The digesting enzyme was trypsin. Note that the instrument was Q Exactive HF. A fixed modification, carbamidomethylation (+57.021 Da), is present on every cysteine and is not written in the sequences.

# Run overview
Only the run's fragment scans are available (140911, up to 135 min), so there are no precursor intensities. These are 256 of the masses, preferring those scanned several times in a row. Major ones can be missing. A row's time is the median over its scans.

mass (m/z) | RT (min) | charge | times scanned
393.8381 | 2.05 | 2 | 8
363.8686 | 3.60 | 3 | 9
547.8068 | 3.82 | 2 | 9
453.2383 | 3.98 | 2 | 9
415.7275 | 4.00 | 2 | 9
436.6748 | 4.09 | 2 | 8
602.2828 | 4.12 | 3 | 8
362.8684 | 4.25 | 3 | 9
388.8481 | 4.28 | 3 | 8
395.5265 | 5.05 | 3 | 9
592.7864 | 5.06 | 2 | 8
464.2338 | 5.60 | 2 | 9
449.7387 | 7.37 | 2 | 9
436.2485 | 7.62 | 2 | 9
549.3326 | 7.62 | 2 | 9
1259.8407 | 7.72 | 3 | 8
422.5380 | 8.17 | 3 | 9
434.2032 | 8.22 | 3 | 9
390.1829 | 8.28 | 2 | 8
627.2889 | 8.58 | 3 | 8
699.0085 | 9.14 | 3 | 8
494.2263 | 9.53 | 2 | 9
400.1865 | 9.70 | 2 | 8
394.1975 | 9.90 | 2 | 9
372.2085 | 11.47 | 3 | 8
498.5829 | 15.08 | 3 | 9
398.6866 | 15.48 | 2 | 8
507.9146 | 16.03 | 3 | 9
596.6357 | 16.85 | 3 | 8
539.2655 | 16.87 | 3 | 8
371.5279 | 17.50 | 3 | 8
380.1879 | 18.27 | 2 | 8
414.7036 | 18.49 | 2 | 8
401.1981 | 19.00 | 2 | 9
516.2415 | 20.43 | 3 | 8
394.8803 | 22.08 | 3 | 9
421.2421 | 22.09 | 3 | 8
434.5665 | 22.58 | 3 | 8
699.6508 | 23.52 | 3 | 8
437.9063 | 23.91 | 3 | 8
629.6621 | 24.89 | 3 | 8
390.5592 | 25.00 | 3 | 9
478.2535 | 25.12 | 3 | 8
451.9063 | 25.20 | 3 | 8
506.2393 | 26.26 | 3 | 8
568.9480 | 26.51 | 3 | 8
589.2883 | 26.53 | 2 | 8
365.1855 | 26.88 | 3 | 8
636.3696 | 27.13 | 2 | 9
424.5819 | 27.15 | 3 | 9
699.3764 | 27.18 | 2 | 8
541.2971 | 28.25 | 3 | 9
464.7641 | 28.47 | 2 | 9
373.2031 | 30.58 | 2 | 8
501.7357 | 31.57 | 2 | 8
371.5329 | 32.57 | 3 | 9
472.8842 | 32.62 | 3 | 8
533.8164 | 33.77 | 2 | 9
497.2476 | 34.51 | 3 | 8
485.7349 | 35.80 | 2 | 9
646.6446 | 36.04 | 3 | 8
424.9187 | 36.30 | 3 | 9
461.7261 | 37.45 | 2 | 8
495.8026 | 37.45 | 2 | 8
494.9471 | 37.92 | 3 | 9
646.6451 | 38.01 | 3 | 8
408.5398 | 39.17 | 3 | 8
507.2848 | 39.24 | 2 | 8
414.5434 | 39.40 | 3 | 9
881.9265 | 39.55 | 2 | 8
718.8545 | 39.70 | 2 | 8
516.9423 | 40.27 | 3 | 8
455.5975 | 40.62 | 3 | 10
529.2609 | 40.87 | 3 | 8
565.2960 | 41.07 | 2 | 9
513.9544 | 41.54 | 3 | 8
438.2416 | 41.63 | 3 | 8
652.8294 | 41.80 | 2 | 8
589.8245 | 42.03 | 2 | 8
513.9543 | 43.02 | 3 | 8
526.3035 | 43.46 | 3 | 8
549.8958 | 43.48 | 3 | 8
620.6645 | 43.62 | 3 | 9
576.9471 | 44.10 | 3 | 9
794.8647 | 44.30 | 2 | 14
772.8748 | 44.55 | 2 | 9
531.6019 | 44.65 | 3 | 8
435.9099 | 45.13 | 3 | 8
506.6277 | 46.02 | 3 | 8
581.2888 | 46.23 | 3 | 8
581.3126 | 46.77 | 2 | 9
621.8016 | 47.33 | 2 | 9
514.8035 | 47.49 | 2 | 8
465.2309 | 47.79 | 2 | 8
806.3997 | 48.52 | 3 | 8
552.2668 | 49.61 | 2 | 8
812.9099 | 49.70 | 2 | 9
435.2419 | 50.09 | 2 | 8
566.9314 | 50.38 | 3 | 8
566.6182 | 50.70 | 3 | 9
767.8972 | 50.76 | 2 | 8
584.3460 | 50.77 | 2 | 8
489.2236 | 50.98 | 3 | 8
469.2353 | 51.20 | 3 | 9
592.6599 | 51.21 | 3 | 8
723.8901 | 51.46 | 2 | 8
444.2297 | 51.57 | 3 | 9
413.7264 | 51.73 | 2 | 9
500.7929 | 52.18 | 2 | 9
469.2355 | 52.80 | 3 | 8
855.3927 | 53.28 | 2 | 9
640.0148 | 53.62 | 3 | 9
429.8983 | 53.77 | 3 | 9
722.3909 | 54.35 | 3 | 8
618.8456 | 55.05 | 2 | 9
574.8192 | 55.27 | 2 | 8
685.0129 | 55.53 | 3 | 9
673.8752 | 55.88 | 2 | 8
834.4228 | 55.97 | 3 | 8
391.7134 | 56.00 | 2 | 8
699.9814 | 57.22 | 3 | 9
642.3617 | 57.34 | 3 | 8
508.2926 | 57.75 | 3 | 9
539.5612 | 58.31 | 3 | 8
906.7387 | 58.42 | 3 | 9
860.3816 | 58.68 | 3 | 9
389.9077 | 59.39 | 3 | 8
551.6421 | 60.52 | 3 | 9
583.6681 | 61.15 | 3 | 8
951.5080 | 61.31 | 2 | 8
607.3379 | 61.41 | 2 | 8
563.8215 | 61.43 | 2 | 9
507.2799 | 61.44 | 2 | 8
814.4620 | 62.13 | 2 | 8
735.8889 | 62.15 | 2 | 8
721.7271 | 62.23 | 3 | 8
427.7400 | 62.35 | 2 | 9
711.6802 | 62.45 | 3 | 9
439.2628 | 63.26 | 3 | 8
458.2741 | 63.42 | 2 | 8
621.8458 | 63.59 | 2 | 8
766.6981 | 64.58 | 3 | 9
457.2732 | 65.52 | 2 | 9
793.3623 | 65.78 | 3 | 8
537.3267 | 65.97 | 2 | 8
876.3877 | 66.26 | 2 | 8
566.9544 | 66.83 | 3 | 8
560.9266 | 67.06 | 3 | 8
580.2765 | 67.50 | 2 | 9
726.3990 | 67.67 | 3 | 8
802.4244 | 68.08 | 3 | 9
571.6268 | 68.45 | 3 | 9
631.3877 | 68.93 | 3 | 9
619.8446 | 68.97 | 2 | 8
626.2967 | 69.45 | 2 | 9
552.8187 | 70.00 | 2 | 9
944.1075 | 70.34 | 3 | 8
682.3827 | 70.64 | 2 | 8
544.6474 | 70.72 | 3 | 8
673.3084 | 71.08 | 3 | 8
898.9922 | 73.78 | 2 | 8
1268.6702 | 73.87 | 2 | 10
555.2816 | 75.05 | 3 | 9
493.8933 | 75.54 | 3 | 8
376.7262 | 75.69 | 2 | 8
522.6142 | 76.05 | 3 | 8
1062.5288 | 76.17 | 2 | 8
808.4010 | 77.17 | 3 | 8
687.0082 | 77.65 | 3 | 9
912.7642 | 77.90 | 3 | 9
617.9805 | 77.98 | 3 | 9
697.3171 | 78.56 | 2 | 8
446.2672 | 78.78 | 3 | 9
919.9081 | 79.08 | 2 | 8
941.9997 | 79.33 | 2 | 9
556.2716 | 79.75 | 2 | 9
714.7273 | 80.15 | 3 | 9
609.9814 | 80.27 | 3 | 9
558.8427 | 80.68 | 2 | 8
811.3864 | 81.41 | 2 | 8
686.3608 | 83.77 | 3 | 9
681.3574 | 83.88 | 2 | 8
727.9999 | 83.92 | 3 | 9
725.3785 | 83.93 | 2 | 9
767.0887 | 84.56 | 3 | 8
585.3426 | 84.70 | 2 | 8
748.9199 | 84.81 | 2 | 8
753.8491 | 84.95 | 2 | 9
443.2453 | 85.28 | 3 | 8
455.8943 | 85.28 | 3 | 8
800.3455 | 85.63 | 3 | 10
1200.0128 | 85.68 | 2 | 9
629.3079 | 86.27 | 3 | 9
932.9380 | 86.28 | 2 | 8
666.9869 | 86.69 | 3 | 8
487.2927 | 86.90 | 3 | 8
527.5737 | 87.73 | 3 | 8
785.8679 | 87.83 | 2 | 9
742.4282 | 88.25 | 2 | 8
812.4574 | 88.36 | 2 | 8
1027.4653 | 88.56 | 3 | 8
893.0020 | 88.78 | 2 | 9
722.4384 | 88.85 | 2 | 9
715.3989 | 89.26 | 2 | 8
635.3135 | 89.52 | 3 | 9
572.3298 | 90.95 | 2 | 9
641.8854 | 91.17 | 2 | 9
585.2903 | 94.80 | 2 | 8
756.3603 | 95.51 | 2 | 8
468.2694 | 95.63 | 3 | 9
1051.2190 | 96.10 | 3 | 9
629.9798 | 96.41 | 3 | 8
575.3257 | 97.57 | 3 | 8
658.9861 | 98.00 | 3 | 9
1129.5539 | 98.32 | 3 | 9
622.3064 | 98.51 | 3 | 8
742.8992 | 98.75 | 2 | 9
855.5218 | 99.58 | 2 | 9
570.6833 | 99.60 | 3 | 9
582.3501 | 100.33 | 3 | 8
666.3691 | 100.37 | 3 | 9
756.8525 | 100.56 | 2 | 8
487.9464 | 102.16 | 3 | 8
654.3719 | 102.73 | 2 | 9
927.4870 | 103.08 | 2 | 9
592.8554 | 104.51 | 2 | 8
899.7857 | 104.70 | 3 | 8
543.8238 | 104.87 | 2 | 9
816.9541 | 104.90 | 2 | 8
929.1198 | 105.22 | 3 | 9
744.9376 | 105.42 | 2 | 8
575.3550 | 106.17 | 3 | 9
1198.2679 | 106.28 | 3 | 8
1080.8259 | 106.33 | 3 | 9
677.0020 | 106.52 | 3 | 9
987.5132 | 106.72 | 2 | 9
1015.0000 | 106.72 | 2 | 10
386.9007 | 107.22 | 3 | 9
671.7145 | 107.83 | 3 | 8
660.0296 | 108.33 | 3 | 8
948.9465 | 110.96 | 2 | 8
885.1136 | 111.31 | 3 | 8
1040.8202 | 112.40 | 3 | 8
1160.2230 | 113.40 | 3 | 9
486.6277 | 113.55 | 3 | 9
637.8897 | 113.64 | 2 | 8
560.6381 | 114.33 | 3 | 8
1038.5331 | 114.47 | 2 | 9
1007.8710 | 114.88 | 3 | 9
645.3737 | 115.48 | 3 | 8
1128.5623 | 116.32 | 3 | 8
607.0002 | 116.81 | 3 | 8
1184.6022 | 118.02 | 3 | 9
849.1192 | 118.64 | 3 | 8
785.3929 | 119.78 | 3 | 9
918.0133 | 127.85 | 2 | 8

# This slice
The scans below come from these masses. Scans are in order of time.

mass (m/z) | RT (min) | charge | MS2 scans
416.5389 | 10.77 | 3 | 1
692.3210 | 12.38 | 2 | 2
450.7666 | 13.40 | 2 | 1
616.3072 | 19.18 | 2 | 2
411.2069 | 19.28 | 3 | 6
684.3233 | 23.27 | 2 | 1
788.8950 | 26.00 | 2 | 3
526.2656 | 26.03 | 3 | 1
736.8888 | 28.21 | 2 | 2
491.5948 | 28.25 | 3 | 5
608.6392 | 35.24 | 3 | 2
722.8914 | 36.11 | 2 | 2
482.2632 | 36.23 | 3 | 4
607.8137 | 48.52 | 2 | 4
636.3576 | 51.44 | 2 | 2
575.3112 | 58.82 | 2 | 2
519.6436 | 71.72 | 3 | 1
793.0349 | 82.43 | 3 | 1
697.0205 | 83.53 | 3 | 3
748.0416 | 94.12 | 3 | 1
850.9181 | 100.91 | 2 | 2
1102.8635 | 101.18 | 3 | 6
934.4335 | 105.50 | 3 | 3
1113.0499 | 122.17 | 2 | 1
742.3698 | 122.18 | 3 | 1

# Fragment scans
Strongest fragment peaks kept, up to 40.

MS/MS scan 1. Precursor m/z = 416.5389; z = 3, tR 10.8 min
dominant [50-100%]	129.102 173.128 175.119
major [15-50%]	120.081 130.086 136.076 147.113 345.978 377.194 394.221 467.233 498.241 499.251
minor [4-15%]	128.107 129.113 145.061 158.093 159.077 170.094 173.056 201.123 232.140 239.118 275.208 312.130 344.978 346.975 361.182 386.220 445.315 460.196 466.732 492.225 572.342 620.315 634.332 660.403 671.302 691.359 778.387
Peaks accounted for:
y1	175.119
y2	377.194
y3	492.225
y4	620.315
y5	691.359
y6	778.387
y8^2+	466.732
b2	201.123
y1-NH3	158.093
a2	173.128
int(PSAKD)	499.251
imm R	129.113
Candidate: TVDGPSAKDW(ox)R
Confidence: good, 90%

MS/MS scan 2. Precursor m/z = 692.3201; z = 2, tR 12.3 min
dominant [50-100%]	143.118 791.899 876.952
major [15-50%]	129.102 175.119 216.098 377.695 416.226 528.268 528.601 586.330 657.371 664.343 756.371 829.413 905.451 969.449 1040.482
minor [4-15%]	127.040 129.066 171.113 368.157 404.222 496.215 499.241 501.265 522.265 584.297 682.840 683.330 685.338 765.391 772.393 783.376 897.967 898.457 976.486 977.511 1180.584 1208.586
Peaks accounted for:
y1	175.119
y4	404.222
y6	664.343
y7	765.391
y9	969.449
y10	1040.482
b2	129.066
b3	216.098
y9-CH4SO	905.451
y10-CH4SO	976.486
Candidate: GASQAGM(ox)TPYGATR
Confidence: firm, 99%

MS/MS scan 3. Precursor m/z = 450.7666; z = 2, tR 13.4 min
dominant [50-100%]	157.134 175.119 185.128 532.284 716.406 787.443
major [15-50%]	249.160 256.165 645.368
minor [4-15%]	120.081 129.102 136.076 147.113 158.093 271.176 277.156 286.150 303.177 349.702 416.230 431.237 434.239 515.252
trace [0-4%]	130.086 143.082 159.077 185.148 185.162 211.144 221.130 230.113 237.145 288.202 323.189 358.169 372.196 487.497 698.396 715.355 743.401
Peaks accounted for:
y1	175.119
y2	303.177
y3	431.237
y4	532.284
y5	645.368
y5^2+	323.189
y6	716.406
y7	787.443
b2	185.128
b3	256.165
y1-NH3	158.093
y2-NH3	286.150
y4-NH3	515.252
y6-H2O	698.396
y6-H2O^2+	349.702
a2	157.134
int(AA)	143.082
int(TQ)	230.113
int(TQQ)	358.169
Candidate: IAAITQQR
Confidence: firm, 99%

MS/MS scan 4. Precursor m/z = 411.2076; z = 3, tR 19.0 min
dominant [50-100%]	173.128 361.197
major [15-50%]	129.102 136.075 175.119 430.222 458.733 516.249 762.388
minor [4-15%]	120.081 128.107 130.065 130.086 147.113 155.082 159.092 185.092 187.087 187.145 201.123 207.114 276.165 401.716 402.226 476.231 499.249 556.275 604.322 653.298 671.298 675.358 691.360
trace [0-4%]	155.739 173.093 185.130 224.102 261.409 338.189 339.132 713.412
Against scan 1, the neutral mass is about 15.99 Da lighter. The peaks in common include scan 1's b2 and y1. Moved by the same mass: that scan's y2 to 361.197, y3 to 476.231, y4 to 604.322, y5 to 675.358, y6 to 762.388.
Peaks accounted for:
y1	175.119
y2	361.197
y3	476.231
y4	604.322
y5	675.358
y5^2+	338.189
y6	762.388
y7^2+	430.222
y8^2+	458.733
y9^2+	516.249
b2	201.123
a2	173.128
int(GP)	155.082
int(PS)	185.092
int(PSAKD)	499.249
imm W	159.092
Candidate: TVDGPSAKDWR
Confidence: firm, 99%

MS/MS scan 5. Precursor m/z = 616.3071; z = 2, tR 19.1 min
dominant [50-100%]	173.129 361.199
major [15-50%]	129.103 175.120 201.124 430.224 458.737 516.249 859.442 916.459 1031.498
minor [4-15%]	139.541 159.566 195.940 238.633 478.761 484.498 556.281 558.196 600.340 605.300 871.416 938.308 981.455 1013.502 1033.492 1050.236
Same neutral mass as scan 4, at another charge and at about the same time. Shared peaks include scan 4's b2, y1, y2, y7^2+, y8^2+ and y9^2+.
Peaks accounted for:
y1	175.120
y2	361.199
y7	859.442
y7^2+	430.224
y8	916.459
y8^2+	458.737
y9	1031.498
y9^2+	516.249
b2	201.124
b9	871.416
a2	173.129
Candidate: TVDGPSAKDWR
Confidence: firm, 99%

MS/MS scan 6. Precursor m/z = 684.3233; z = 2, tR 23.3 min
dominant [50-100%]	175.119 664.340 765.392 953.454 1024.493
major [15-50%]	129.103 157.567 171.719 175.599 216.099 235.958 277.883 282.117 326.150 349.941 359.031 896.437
Against scan 2, the neutral mass is about 15.99 Da lighter. Recurring here: that scan's b3, y1, y6 and y7. Shifted by that mass: scan 2's y9 to 953.454, y10 to 1024.493.
Peaks accounted for:
y1	175.119
y6	664.340
y7	765.392
y8	896.437
y9	953.454
y10	1024.493
b3	216.099
b4-H2O	326.150
Candidate: GASQAGMTPYGATR
Confidence: firm, 99%

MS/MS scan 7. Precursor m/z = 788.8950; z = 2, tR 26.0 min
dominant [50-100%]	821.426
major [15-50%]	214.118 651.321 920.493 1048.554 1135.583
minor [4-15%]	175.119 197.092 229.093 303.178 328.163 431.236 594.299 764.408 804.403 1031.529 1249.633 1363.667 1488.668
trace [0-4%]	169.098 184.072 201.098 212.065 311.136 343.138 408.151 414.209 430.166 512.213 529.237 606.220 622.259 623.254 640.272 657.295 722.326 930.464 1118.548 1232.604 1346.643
Peaks accounted for:
y1	175.119
y2	303.178
y3	431.236
y4	594.299
y5	651.321
y6	764.408
y7	821.426
y8	920.493
y9	1048.554
y10	1135.583
y11	1249.633
y12	1363.667
b2	214.118
b3	328.163
b5	529.237
b6	657.295
y3-NH3	414.209
y7-NH3	804.403
y9-NH3	1031.529
y11-NH3	1232.604
y12-NH3	1346.643
b2-NH3	197.092
b3-NH3	311.136
b5-NH3	512.213
b6-NH3	640.272
int(NN-CO)	201.098
int(NN)	229.093
int(NNN)	343.138
int(NNNS)	430.166
Candidate: VNNNSQVGLGYQQR
Confidence: firm, 99%

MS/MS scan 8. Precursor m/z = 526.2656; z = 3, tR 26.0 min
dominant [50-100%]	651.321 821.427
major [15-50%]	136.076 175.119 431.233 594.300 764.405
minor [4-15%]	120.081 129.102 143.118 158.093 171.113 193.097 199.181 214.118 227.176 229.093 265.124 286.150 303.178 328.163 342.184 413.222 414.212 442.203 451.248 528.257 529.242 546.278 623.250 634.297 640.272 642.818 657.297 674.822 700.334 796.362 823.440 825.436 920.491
Same neutral mass as scan 7, in a different charge state and at about the same time. Shared peaks include that scan's y1, y2, y3, y4, y5, y6, y7 and y8.
Peaks accounted for:
y1	175.119
y2	303.178
y3	431.233
y4	594.300
y5	651.321
y6	764.405
y7	821.427
y8	920.491
b2	214.118
b3	328.163
b4	442.203
b5	529.242
b6	657.297
y1-NH3	158.093
y2-NH3	286.150
y3-NH3	414.212
y5-NH3	634.297
b6-NH3	640.272
b8-NH3	796.362
int(GL-CO)	143.118
int(GL)	171.113
int(NN)	229.093
imm Y	136.076
Candidate: VNNNSQVGLGYQQR
Confidence: firm, 99%

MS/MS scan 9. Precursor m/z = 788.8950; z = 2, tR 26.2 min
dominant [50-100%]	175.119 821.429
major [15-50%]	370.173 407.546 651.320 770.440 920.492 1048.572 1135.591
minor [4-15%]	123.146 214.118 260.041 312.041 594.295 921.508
Same precursor as scan 7 and at about the same time. Recurring here: scan 7's b2, y1, y4, y5, y7, y8, y9 and y10.
Peaks accounted for:
y1	175.119
y4	594.295
y5	651.320
y7	821.429
y8	920.492
y9	1048.572
y10	1135.591
b2	214.118
Candidate: VNNNSQVGLGYQQR
Confidence: firm, 99%

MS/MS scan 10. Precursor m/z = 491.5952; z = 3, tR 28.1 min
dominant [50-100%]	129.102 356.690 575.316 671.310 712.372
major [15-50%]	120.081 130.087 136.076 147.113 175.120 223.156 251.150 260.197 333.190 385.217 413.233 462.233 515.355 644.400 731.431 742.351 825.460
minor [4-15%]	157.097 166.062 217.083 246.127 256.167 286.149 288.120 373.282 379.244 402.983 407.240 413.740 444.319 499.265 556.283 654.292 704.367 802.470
Peaks accounted for:
y1	147.113
y2	260.197
y3	373.282
y4	444.319
y5	515.355
y6	644.400
y7	731.431
y8	802.470
b2	286.149
b3	385.217
b4	499.265
b5	556.283
b6	671.310
b7	742.351
y1-H2O	129.102
y1-NH3	130.087
b6-NH3	654.292
int(AAL)	256.167
int(ASE)	288.120
Candidate: REVNGDASEAALLK
Confidence: firm, 99%

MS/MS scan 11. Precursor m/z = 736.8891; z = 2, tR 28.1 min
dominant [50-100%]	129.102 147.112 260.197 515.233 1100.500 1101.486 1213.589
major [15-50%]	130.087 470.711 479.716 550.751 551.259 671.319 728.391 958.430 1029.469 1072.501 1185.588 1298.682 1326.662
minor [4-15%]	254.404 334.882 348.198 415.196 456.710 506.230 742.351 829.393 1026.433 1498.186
Same neutral mass as scan 10, in a different charge state and at about the same time. The peaks in common include that scan's b6, b7, y1 and y2.
Peaks accounted for:
y1	147.112
y2	260.197
b6	671.319
b7	742.351
b8	829.393
b8^2+	415.196
b9	958.430
b9^2+	479.716
b10	1029.469
b10^2+	515.233
b11	1100.500
b11^2+	550.751
b12	1213.589
b13	1326.662
y1-H2O	129.102
y1-NH3	130.087
y13-H2O	1298.682
b9-H2O^2+	470.711
b10-H2O^2+	506.230
a11	1072.501
a12	1185.588
Candidate: REVNGDASEAALLK
Confidence: firm, 99%

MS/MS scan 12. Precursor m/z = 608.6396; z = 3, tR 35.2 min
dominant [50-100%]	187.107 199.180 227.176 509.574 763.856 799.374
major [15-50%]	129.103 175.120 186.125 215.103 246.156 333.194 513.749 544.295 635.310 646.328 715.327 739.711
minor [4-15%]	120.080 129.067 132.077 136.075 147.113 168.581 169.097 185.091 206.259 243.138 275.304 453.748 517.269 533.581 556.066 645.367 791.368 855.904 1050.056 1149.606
Peaks accounted for:
y1	175.120
y8^2+	513.749
y10^2+	635.310
y11^2+	715.327
y12^2+	763.856
y12^3+	509.574
y13^2+	799.374
y14^2+	855.904
b2	227.176
b6-H2O^2+	333.194
a2	199.180
int(AP)	169.097
imm F	120.080
imm Y	136.075
Candidate: LIAPCKDCARPYGFR
Confidence: firm, 99%

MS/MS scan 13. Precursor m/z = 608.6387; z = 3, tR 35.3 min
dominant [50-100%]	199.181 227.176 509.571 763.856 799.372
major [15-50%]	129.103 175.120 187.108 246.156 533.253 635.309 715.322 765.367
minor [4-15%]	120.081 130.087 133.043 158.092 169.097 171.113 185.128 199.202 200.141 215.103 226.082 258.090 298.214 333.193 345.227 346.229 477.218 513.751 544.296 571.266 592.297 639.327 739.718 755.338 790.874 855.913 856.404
The same precursor as scan 12 and at about the same time. Shared peaks include that scan's y1, y8^2+, y10^2+, y11^2+, y12^2+, y12^3+, y13^2+ and y14^2+.
Peaks accounted for:
y1	175.120
y5	639.327
y8^2+	513.751
y9^2+	571.266
y10^2+	635.309
y11^2+	715.322
y12^2+	763.856
y12^3+	509.571
y13^2+	799.372
y13^3+	533.253
y14^2+	855.913
b2	227.176
b3	298.214
y1-NH3	158.092
y12-NH3^2+	755.338
b6-H2O^2+	333.193
a2	199.181
int(AP)	169.097
int(IA)	185.128
int(PC)	258.090
imm F	120.081
imm C(cam)	133.043
Candidate: LIAPCKDCARPYGFR
Confidence: firm, 99%

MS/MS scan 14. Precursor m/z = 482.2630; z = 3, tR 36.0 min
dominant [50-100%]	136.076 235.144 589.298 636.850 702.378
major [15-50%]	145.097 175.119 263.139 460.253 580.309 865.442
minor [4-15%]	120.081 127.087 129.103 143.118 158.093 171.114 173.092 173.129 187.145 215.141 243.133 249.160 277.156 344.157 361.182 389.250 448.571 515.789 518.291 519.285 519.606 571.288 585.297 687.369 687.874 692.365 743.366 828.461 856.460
Peaks accounted for:
y1	175.119
y3	389.250
y4	518.291
y9^2+	515.789
y10^2+	580.309
y11^2+	636.850
y12^2+	687.369
b2	173.092
b7	743.366
b8	856.460
y1-NH3	158.093
b5-H2O^2+	277.156
a2	145.097
a8	828.461
y12^2+ M+1	687.874
Candidate: ATIERDGIAETLR
Confidence: firm, 99%

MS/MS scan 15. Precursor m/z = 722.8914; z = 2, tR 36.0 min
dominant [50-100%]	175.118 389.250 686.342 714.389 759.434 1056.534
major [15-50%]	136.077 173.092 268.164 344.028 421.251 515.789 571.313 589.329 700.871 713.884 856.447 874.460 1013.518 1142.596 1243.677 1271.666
The same neutral mass as scan 14, in a different charge state and at about the same time. Recurring here: scan 14's b2, b8, y1, y3 and y9^2+.
Peaks accounted for:
y1	175.118
y3	389.250
y5	589.329
y7	759.434
y8	874.460
y9^2+	515.789
b2	173.092
b5	571.313
b6	686.342
b8	856.447
b10	1056.534
b3-H2O	268.164
parent-H2O^2+	713.884
Candidate: ATIERDGIAETLR
Confidence: firm, 99%

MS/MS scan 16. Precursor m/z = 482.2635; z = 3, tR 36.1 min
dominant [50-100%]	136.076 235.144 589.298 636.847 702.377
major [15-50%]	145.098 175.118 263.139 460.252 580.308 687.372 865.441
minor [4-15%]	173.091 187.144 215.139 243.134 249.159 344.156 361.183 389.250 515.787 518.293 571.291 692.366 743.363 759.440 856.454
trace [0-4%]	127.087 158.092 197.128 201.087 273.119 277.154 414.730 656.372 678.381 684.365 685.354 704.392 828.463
Same neutral mass as scan 15, at another charge and at about the same time. Shared peaks include scan 15's b2, b8, y1, y3, y7 and y9^2+.
Peaks accounted for:
y1	175.118
y3	389.250
y4	518.293
y7	759.440
y9^2+	515.787
y10^2+	580.308
y11^2+	636.847
y12^2+	687.372
b2	173.091
b7	743.363
b8	856.454
y1-NH3	158.092
b5-H2O^2+	277.154
a2	145.098
Candidate: ATIERDGIAETLR
Confidence: firm, 99%

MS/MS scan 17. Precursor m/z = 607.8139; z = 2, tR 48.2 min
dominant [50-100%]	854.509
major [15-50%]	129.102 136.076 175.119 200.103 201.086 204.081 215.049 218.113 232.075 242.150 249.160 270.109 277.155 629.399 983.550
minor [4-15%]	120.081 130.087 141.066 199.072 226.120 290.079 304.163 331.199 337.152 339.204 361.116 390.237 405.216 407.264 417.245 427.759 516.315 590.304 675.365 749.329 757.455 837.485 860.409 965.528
Peaks accounted for:
y1	175.119
y2	304.163
y3	417.245
y4	516.315
y5	629.399
y6	757.455
y7	854.509
y7^2+	427.759
y8	983.550
b2	232.075
b3	361.116
y7-NH3	837.485
a2	204.081
int(PQ)	226.120
int(QL)	242.150
int(CE)	290.079
int(PQL)	339.204
Candidate: ACEPQLVLER
Confidence: firm, 99%

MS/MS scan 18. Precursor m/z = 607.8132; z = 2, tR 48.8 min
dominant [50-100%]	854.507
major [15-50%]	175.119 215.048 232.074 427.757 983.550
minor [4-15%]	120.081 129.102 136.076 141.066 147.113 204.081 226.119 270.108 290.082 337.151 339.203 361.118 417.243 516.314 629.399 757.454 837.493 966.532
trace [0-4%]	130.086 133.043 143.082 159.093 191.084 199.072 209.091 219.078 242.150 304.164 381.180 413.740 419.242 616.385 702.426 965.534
Same precursor as scan 17. The peaks in common include that scan's y2, y3, y4, y5, y6, y7, y7^2+ and y8.
Peaks accounted for:
y1	175.119
y2	304.164
y3	417.243
y4	516.314
y5	629.399
y6	757.454
y7	854.507
y7^2+	427.757
y8	983.550
b2	232.074
b3	361.118
y7-NH3	837.493
y7-NH3^2+	419.242
y8-H2O	965.534
y8-NH3	966.532
a2	204.081
int(PQ)	226.119
int(QL)	242.150
int(CE)	290.082
int(PQL)	339.203
imm C(cam)	133.043
Candidate: ACEPQLVLER
Confidence: firm, 99%

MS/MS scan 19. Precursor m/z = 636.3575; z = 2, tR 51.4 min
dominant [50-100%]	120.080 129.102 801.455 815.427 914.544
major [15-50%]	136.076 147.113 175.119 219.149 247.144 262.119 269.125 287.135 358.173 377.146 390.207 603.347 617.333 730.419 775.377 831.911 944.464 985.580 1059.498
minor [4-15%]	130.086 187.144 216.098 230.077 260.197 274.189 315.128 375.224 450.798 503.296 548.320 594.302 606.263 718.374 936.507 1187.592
Peaks accounted for:
y1	175.119
y4	390.207
y5	503.296
y6	617.333
y7	730.419
y8	801.455
y9	914.544
y10	985.580
b3	287.135
b4	358.173
y11-H2O^2+	548.320
b3-H2O	269.125
int(SQ)	216.098
Candidate: ASQALAINISGAR
Confidence: firm, 99%

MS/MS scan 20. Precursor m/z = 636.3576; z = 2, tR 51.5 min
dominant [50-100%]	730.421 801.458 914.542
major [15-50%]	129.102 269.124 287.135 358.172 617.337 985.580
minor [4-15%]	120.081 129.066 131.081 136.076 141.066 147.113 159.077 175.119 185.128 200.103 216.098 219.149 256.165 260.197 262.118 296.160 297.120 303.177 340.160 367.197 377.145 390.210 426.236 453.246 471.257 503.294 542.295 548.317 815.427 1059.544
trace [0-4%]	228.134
Same precursor as scan 19 and at about the same time. Shared peaks include scan 19's y1, y4, y5, y6, y7, y8, y9 and y10.
Peaks accounted for:
y1	175.119
y3	303.177
y4	390.210
y5	503.294
y6	617.337
y7	730.421
y8	801.458
y9	914.542
y10	985.580
b2	159.077
b3	287.135
b4	358.172
b5	471.257
b6	542.295
y11-H2O^2+	548.317
b2-H2O	141.066
b3-H2O	269.124
b4-H2O	340.160
b5-H2O	453.246
a2	131.081
int(GA)	129.066
int(AL)	185.128
int(QA)	200.103
int(SQ)	216.098
int(IN)	228.134
int(ALA)	256.165
Candidate: ASQALAINISGAR
Confidence: firm, 99%

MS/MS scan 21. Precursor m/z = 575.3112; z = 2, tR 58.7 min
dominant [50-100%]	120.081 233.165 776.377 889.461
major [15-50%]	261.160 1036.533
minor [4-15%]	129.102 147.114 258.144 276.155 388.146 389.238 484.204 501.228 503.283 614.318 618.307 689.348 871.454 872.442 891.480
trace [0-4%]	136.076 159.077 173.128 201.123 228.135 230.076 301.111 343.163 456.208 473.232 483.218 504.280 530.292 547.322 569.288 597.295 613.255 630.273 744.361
Peaks accounted for:
y1	147.114
y2	261.160
y4	503.283
y5	618.307
y9	1036.533
b7	776.377
b8	889.461
y1-H2O	129.102
b8-H2O	871.454
int(TV-CO)	173.128
int(TV)	201.123
int(IN)	228.135
imm F	120.081
Candidate: LATVFDEINK
Confidence: tentative, 45%

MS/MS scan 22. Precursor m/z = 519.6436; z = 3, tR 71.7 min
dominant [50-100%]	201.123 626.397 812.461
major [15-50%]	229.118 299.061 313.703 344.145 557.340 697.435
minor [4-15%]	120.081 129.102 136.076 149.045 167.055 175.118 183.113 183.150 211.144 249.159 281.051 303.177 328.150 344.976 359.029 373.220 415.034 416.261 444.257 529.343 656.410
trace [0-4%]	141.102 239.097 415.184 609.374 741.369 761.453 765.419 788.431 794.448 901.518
Peaks accounted for:
y1	175.118
y3	373.220
y4	444.257
y5	557.340
y6	656.410
b7	788.431
b8	901.518
imm Y	136.076
Candidate: SKQYPLALVLAPTR
Confidence: good, 90%

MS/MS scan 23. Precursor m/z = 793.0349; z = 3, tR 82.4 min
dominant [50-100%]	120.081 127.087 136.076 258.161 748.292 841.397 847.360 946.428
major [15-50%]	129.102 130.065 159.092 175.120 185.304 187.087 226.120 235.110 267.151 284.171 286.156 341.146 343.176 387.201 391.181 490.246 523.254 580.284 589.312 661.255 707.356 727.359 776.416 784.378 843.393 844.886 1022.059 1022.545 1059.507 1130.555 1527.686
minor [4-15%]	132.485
Peaks accounted for:
y2	284.171
y5	661.255
y6	748.292
y7	847.360
y8	946.428
y9	1059.507
y10	1130.555
y14	1527.686
b2	286.156
b3	343.176
b4	490.246
b5	589.312
y1-H2O	129.102
a2	258.161
int(PNE)	341.146
imm F	120.081
imm W	159.092
Candidate: VWGFVTCGPNEALVVSGCCHK
Confidence: firm, 99%

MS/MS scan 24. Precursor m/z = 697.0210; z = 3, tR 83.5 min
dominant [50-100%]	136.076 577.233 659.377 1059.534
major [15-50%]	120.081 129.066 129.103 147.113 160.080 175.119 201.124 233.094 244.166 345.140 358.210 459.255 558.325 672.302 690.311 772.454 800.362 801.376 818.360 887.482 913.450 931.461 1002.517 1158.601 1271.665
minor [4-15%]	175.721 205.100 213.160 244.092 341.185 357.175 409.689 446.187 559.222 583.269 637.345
Peaks accounted for: none made
Candidate: no peptide assigned

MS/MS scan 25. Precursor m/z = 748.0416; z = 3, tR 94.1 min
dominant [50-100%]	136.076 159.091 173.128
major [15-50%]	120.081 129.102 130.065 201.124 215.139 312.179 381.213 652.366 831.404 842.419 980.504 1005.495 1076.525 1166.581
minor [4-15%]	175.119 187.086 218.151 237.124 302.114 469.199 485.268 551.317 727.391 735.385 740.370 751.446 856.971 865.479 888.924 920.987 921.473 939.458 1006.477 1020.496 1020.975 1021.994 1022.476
Peaks accounted for:
y2	218.151
y3	381.213
y5	551.317
y6	652.366
y8	865.479
y9	980.504
y10	1166.581
b4	485.268
b6	727.391
b7	842.419
b8	1005.495
b9	1076.525
y1-H2O	129.102
y2-NH3	201.124
int(WD)	302.114
imm Y	136.076
imm W	159.091
Candidate: KNIEELDYAWDNVTGLYAK
Confidence: firm, 99%

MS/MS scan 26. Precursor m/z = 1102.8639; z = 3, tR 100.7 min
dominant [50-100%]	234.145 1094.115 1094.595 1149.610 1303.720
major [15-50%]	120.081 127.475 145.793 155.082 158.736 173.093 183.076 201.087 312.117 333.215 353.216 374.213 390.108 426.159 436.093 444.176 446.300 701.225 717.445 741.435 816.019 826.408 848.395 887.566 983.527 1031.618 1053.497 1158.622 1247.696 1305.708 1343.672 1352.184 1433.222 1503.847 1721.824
Peaks accounted for:
y2	234.145
y3	333.215
y4	446.300
y7	717.445
y9	887.566
y11	1031.618
y15	1303.720
y17	1503.847
y27^2+	1352.184
b2	201.087
b4	444.176
y21-NH3^2+	983.527
y24-NH3^2+	1149.610
y27-NH3^2+	1343.672
b2-H2O	183.076
b3-H2O	312.117
b4-H2O	426.159
b6-H2O	701.225
a2	173.093
int(NCD)	390.108
imm F	120.081
Candidate: EAENCDCLQGFQLTHSLGGGTGSGLGTLLVSK
Confidence: good, 90%

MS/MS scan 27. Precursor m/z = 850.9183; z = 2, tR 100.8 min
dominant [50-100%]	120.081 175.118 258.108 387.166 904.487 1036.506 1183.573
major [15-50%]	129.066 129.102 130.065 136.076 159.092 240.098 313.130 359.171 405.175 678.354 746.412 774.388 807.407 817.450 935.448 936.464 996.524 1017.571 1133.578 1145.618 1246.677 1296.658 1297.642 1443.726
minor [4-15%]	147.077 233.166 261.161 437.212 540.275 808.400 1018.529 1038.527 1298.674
Peaks accounted for:
y1	175.118
y3	437.212
y5	678.354
y6	807.407
y7	935.448
y8	1036.506
y9	1183.573
y10	1296.658
y11	1443.726
b2	258.108
b3	405.175
b2-H2O	240.098
b3-H2O	387.166
int(FL-CO)	233.166
int(FL)	261.161
imm F	120.081
Candidate: EQFLFTQEQLFDR
Confidence: firm, 99%

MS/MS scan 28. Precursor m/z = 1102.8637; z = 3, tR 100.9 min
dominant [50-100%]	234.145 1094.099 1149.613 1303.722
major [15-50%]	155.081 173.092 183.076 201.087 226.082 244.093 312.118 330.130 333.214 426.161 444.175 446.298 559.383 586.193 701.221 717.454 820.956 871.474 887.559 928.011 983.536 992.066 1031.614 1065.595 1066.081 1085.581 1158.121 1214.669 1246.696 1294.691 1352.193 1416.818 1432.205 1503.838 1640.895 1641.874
Same precursor as scan 26 and at about the same time. Shared peaks include scan 26's y3, y4, y7, y9, y11, y15, y17 and y27^2+.
Peaks accounted for:
y2	234.145
y3	333.214
y4	446.298
y5	559.383
y7	717.454
y9	887.559
y11	1031.614
y14	1246.696
y15	1303.722
y16	1416.818
y17	1503.838
y18	1640.895
y18^2+	820.956
y19^2+	871.474
y20^2+	928.011
y21^2+	992.066
y22^2+	1065.595
y23^2+	1094.099
y24^2+	1158.121
y25^2+	1214.669
y26^2+	1294.691
y27^2+	1352.193
y28^2+	1432.205
b2	201.087
b3	330.130
b4	444.175
y21-NH3^2+	983.536
y23-NH3^2+	1085.581
y24-NH3^2+	1149.613
b2-H2O	183.076
b3-H2O	312.118
b4-H2O	426.161
b5-H2O	586.193
b6-H2O	701.221
a2	173.092
int(EN-H2O)	226.082
int(EN)	244.093
Candidate: EAENCDCLQGFQLTHSLGGGTGSGLGTLLVSK
Confidence: firm, 99%

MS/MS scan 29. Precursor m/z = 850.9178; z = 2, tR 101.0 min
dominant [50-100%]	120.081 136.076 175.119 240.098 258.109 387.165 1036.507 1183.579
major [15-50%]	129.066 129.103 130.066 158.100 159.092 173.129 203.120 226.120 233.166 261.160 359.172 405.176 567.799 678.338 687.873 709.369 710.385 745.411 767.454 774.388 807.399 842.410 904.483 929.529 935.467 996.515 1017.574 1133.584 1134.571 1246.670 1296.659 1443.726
The same precursor as scan 27 and at about the same time. Recurring here: scan 27's b3, y1, y6, y7, y8, y9, y10 and y11.
Peaks accounted for:
y1	175.119
y6	807.399
y7	935.467
y8	1036.507
y9	1183.579
y10	1296.659
y11	1443.726
b2	258.109
b3	405.176
b2-H2O	240.098
b3-H2O	387.165
parent-NH3^2+	842.410
int(FL-CO)	233.166
int(FL)	261.160
imm F	120.081
Candidate: EQFLFTQEQLFDR
Confidence: firm, 99%

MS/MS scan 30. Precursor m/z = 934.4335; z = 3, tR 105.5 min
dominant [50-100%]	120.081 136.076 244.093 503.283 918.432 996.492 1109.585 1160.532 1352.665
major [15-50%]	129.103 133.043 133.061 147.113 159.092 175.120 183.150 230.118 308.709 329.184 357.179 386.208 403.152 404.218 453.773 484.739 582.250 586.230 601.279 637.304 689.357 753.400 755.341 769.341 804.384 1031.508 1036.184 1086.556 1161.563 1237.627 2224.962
Peaks accounted for:
y1	147.113
y3	404.218
y4	503.283
y5	689.357
y6	804.384
y7	918.432
y8	1031.508
b2	244.093
b3	357.179
b8	996.492
b9	1109.585
b10	1237.627
b11	1352.665
y1-H2O	129.103
y3-H2O	386.208
a3	329.184
imm F	120.081
imm C(cam)	133.043
imm W	159.092
Candidate: DQLQVHQFLQDCEELNDWVQEK
Confidence: firm, 99%

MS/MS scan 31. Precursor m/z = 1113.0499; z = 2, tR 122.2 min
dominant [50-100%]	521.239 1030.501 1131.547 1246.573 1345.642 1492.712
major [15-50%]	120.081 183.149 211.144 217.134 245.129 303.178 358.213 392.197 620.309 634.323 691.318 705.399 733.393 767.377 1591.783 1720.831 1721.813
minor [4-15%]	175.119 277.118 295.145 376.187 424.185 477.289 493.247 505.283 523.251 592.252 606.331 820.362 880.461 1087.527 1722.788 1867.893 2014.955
Peaks accounted for:
y1	175.119
y2	303.178
y4	592.252
y5	691.318
y6	820.362
y8	1030.501
y9	1131.547
y10	1246.573
y11	1345.642
y12	1492.712
y13	1591.783
y14	1720.831
y15	1867.893
y16	2014.955
b2	211.144
b3	358.213
b4	505.283
b5	634.323
b6	733.393
b7	880.461
a2	183.149
a4	477.289
a5	606.331
a6	705.399
int(PF-CO)	217.134
int(PF)	245.129
int(FE)	277.118
int(FF)	295.145
int(FEV)	376.187
int(PFF)	392.197
int(FFE)	424.185
int(PFFE)	521.239
int(PFFEV)	620.309
int(PFFEVF)	767.377
imm F	120.081
Candidate: LPFFEVFVDTPLEVCEQR
Confidence: firm, 99%

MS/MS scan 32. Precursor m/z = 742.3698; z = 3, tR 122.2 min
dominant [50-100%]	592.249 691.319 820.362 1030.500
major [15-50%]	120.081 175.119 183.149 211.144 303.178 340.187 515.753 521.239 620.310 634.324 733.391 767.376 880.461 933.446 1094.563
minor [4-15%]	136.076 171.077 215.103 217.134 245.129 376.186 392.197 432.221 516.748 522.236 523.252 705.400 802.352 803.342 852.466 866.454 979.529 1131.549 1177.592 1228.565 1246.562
Same neutral mass as scan 31, at another charge and at about the same time. Recurring here: scan 31's b7, y1, y2, y4, y5, y6, y8 and y9.
Peaks accounted for:
y1	175.119
y2	303.178
y3	432.221
y4	592.249
y5	691.319
y6	820.362
y7	933.446
y8	1030.500
y8^2+	515.753
y9	1131.549
b2	211.144
b5	634.324
b6	733.391
b7	880.461
b8	979.529
b9	1094.563
y6-H2O	802.352
y6-NH3	803.342
y10-H2O	1228.565
b10-H2O	1177.592
a2	183.149
a6	705.400
a7	852.466
int(VD)	215.103
int(PF-CO)	217.134
int(PF)	245.129
int(PLE)	340.187
int(FEV)	376.186
int(PFF)	392.197
int(PFFE)	521.239
int(FFEV)	523.252
int(PFFEV)	620.310
int(PFFEVF)	767.376
imm F	120.081
Candidate: LPFFEVFVDTPLEVCEQR
Confidence: firm, 99%

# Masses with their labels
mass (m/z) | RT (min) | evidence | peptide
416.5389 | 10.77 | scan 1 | TVDGPSAKDW(ox)R
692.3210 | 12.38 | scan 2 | GASQAGM(ox)TPYGATR
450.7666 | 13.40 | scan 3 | IAAITQQR
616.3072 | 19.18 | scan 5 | TVDGPSAKDWR
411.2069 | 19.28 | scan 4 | TVDGPSAKDWR
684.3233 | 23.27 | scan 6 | GASQAGMTPYGATR
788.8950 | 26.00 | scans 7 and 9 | VNNNSQVGLGYQQR
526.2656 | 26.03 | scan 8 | VNNNSQVGLGYQQR
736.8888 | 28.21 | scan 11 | REVNGDASEAALLK
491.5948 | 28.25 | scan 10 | REVNGDASEAALLK
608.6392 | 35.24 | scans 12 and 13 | LIAPCKDCARPYGFR
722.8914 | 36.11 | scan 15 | ATIERDGIAETLR
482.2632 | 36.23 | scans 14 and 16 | ATIERDGIAETLR
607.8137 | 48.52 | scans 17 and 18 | ACEPQLVLER
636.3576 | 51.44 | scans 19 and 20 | ASQALAINISGAR
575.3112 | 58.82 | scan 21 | LATVFDEINK (only a guess)
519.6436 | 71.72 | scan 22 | SKQYPLALVLAPTR
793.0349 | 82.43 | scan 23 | VWGFVTCGPNEALVVSGCCHK
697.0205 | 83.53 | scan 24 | no label
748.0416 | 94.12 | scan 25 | KNIEELDYAWDNVTGLYAK
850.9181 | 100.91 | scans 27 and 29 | EQFLFTQEQLFDR
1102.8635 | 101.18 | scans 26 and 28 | EAENCDCLQGFQLTHSLGGGTGSGLGTLLVSK
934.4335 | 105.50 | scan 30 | DQLQVHQFLQDCEELNDWVQEK
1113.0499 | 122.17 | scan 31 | LPFFEVFVDTPLEVCEQR
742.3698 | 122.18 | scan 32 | LPFFEVFVDTPLEVCEQR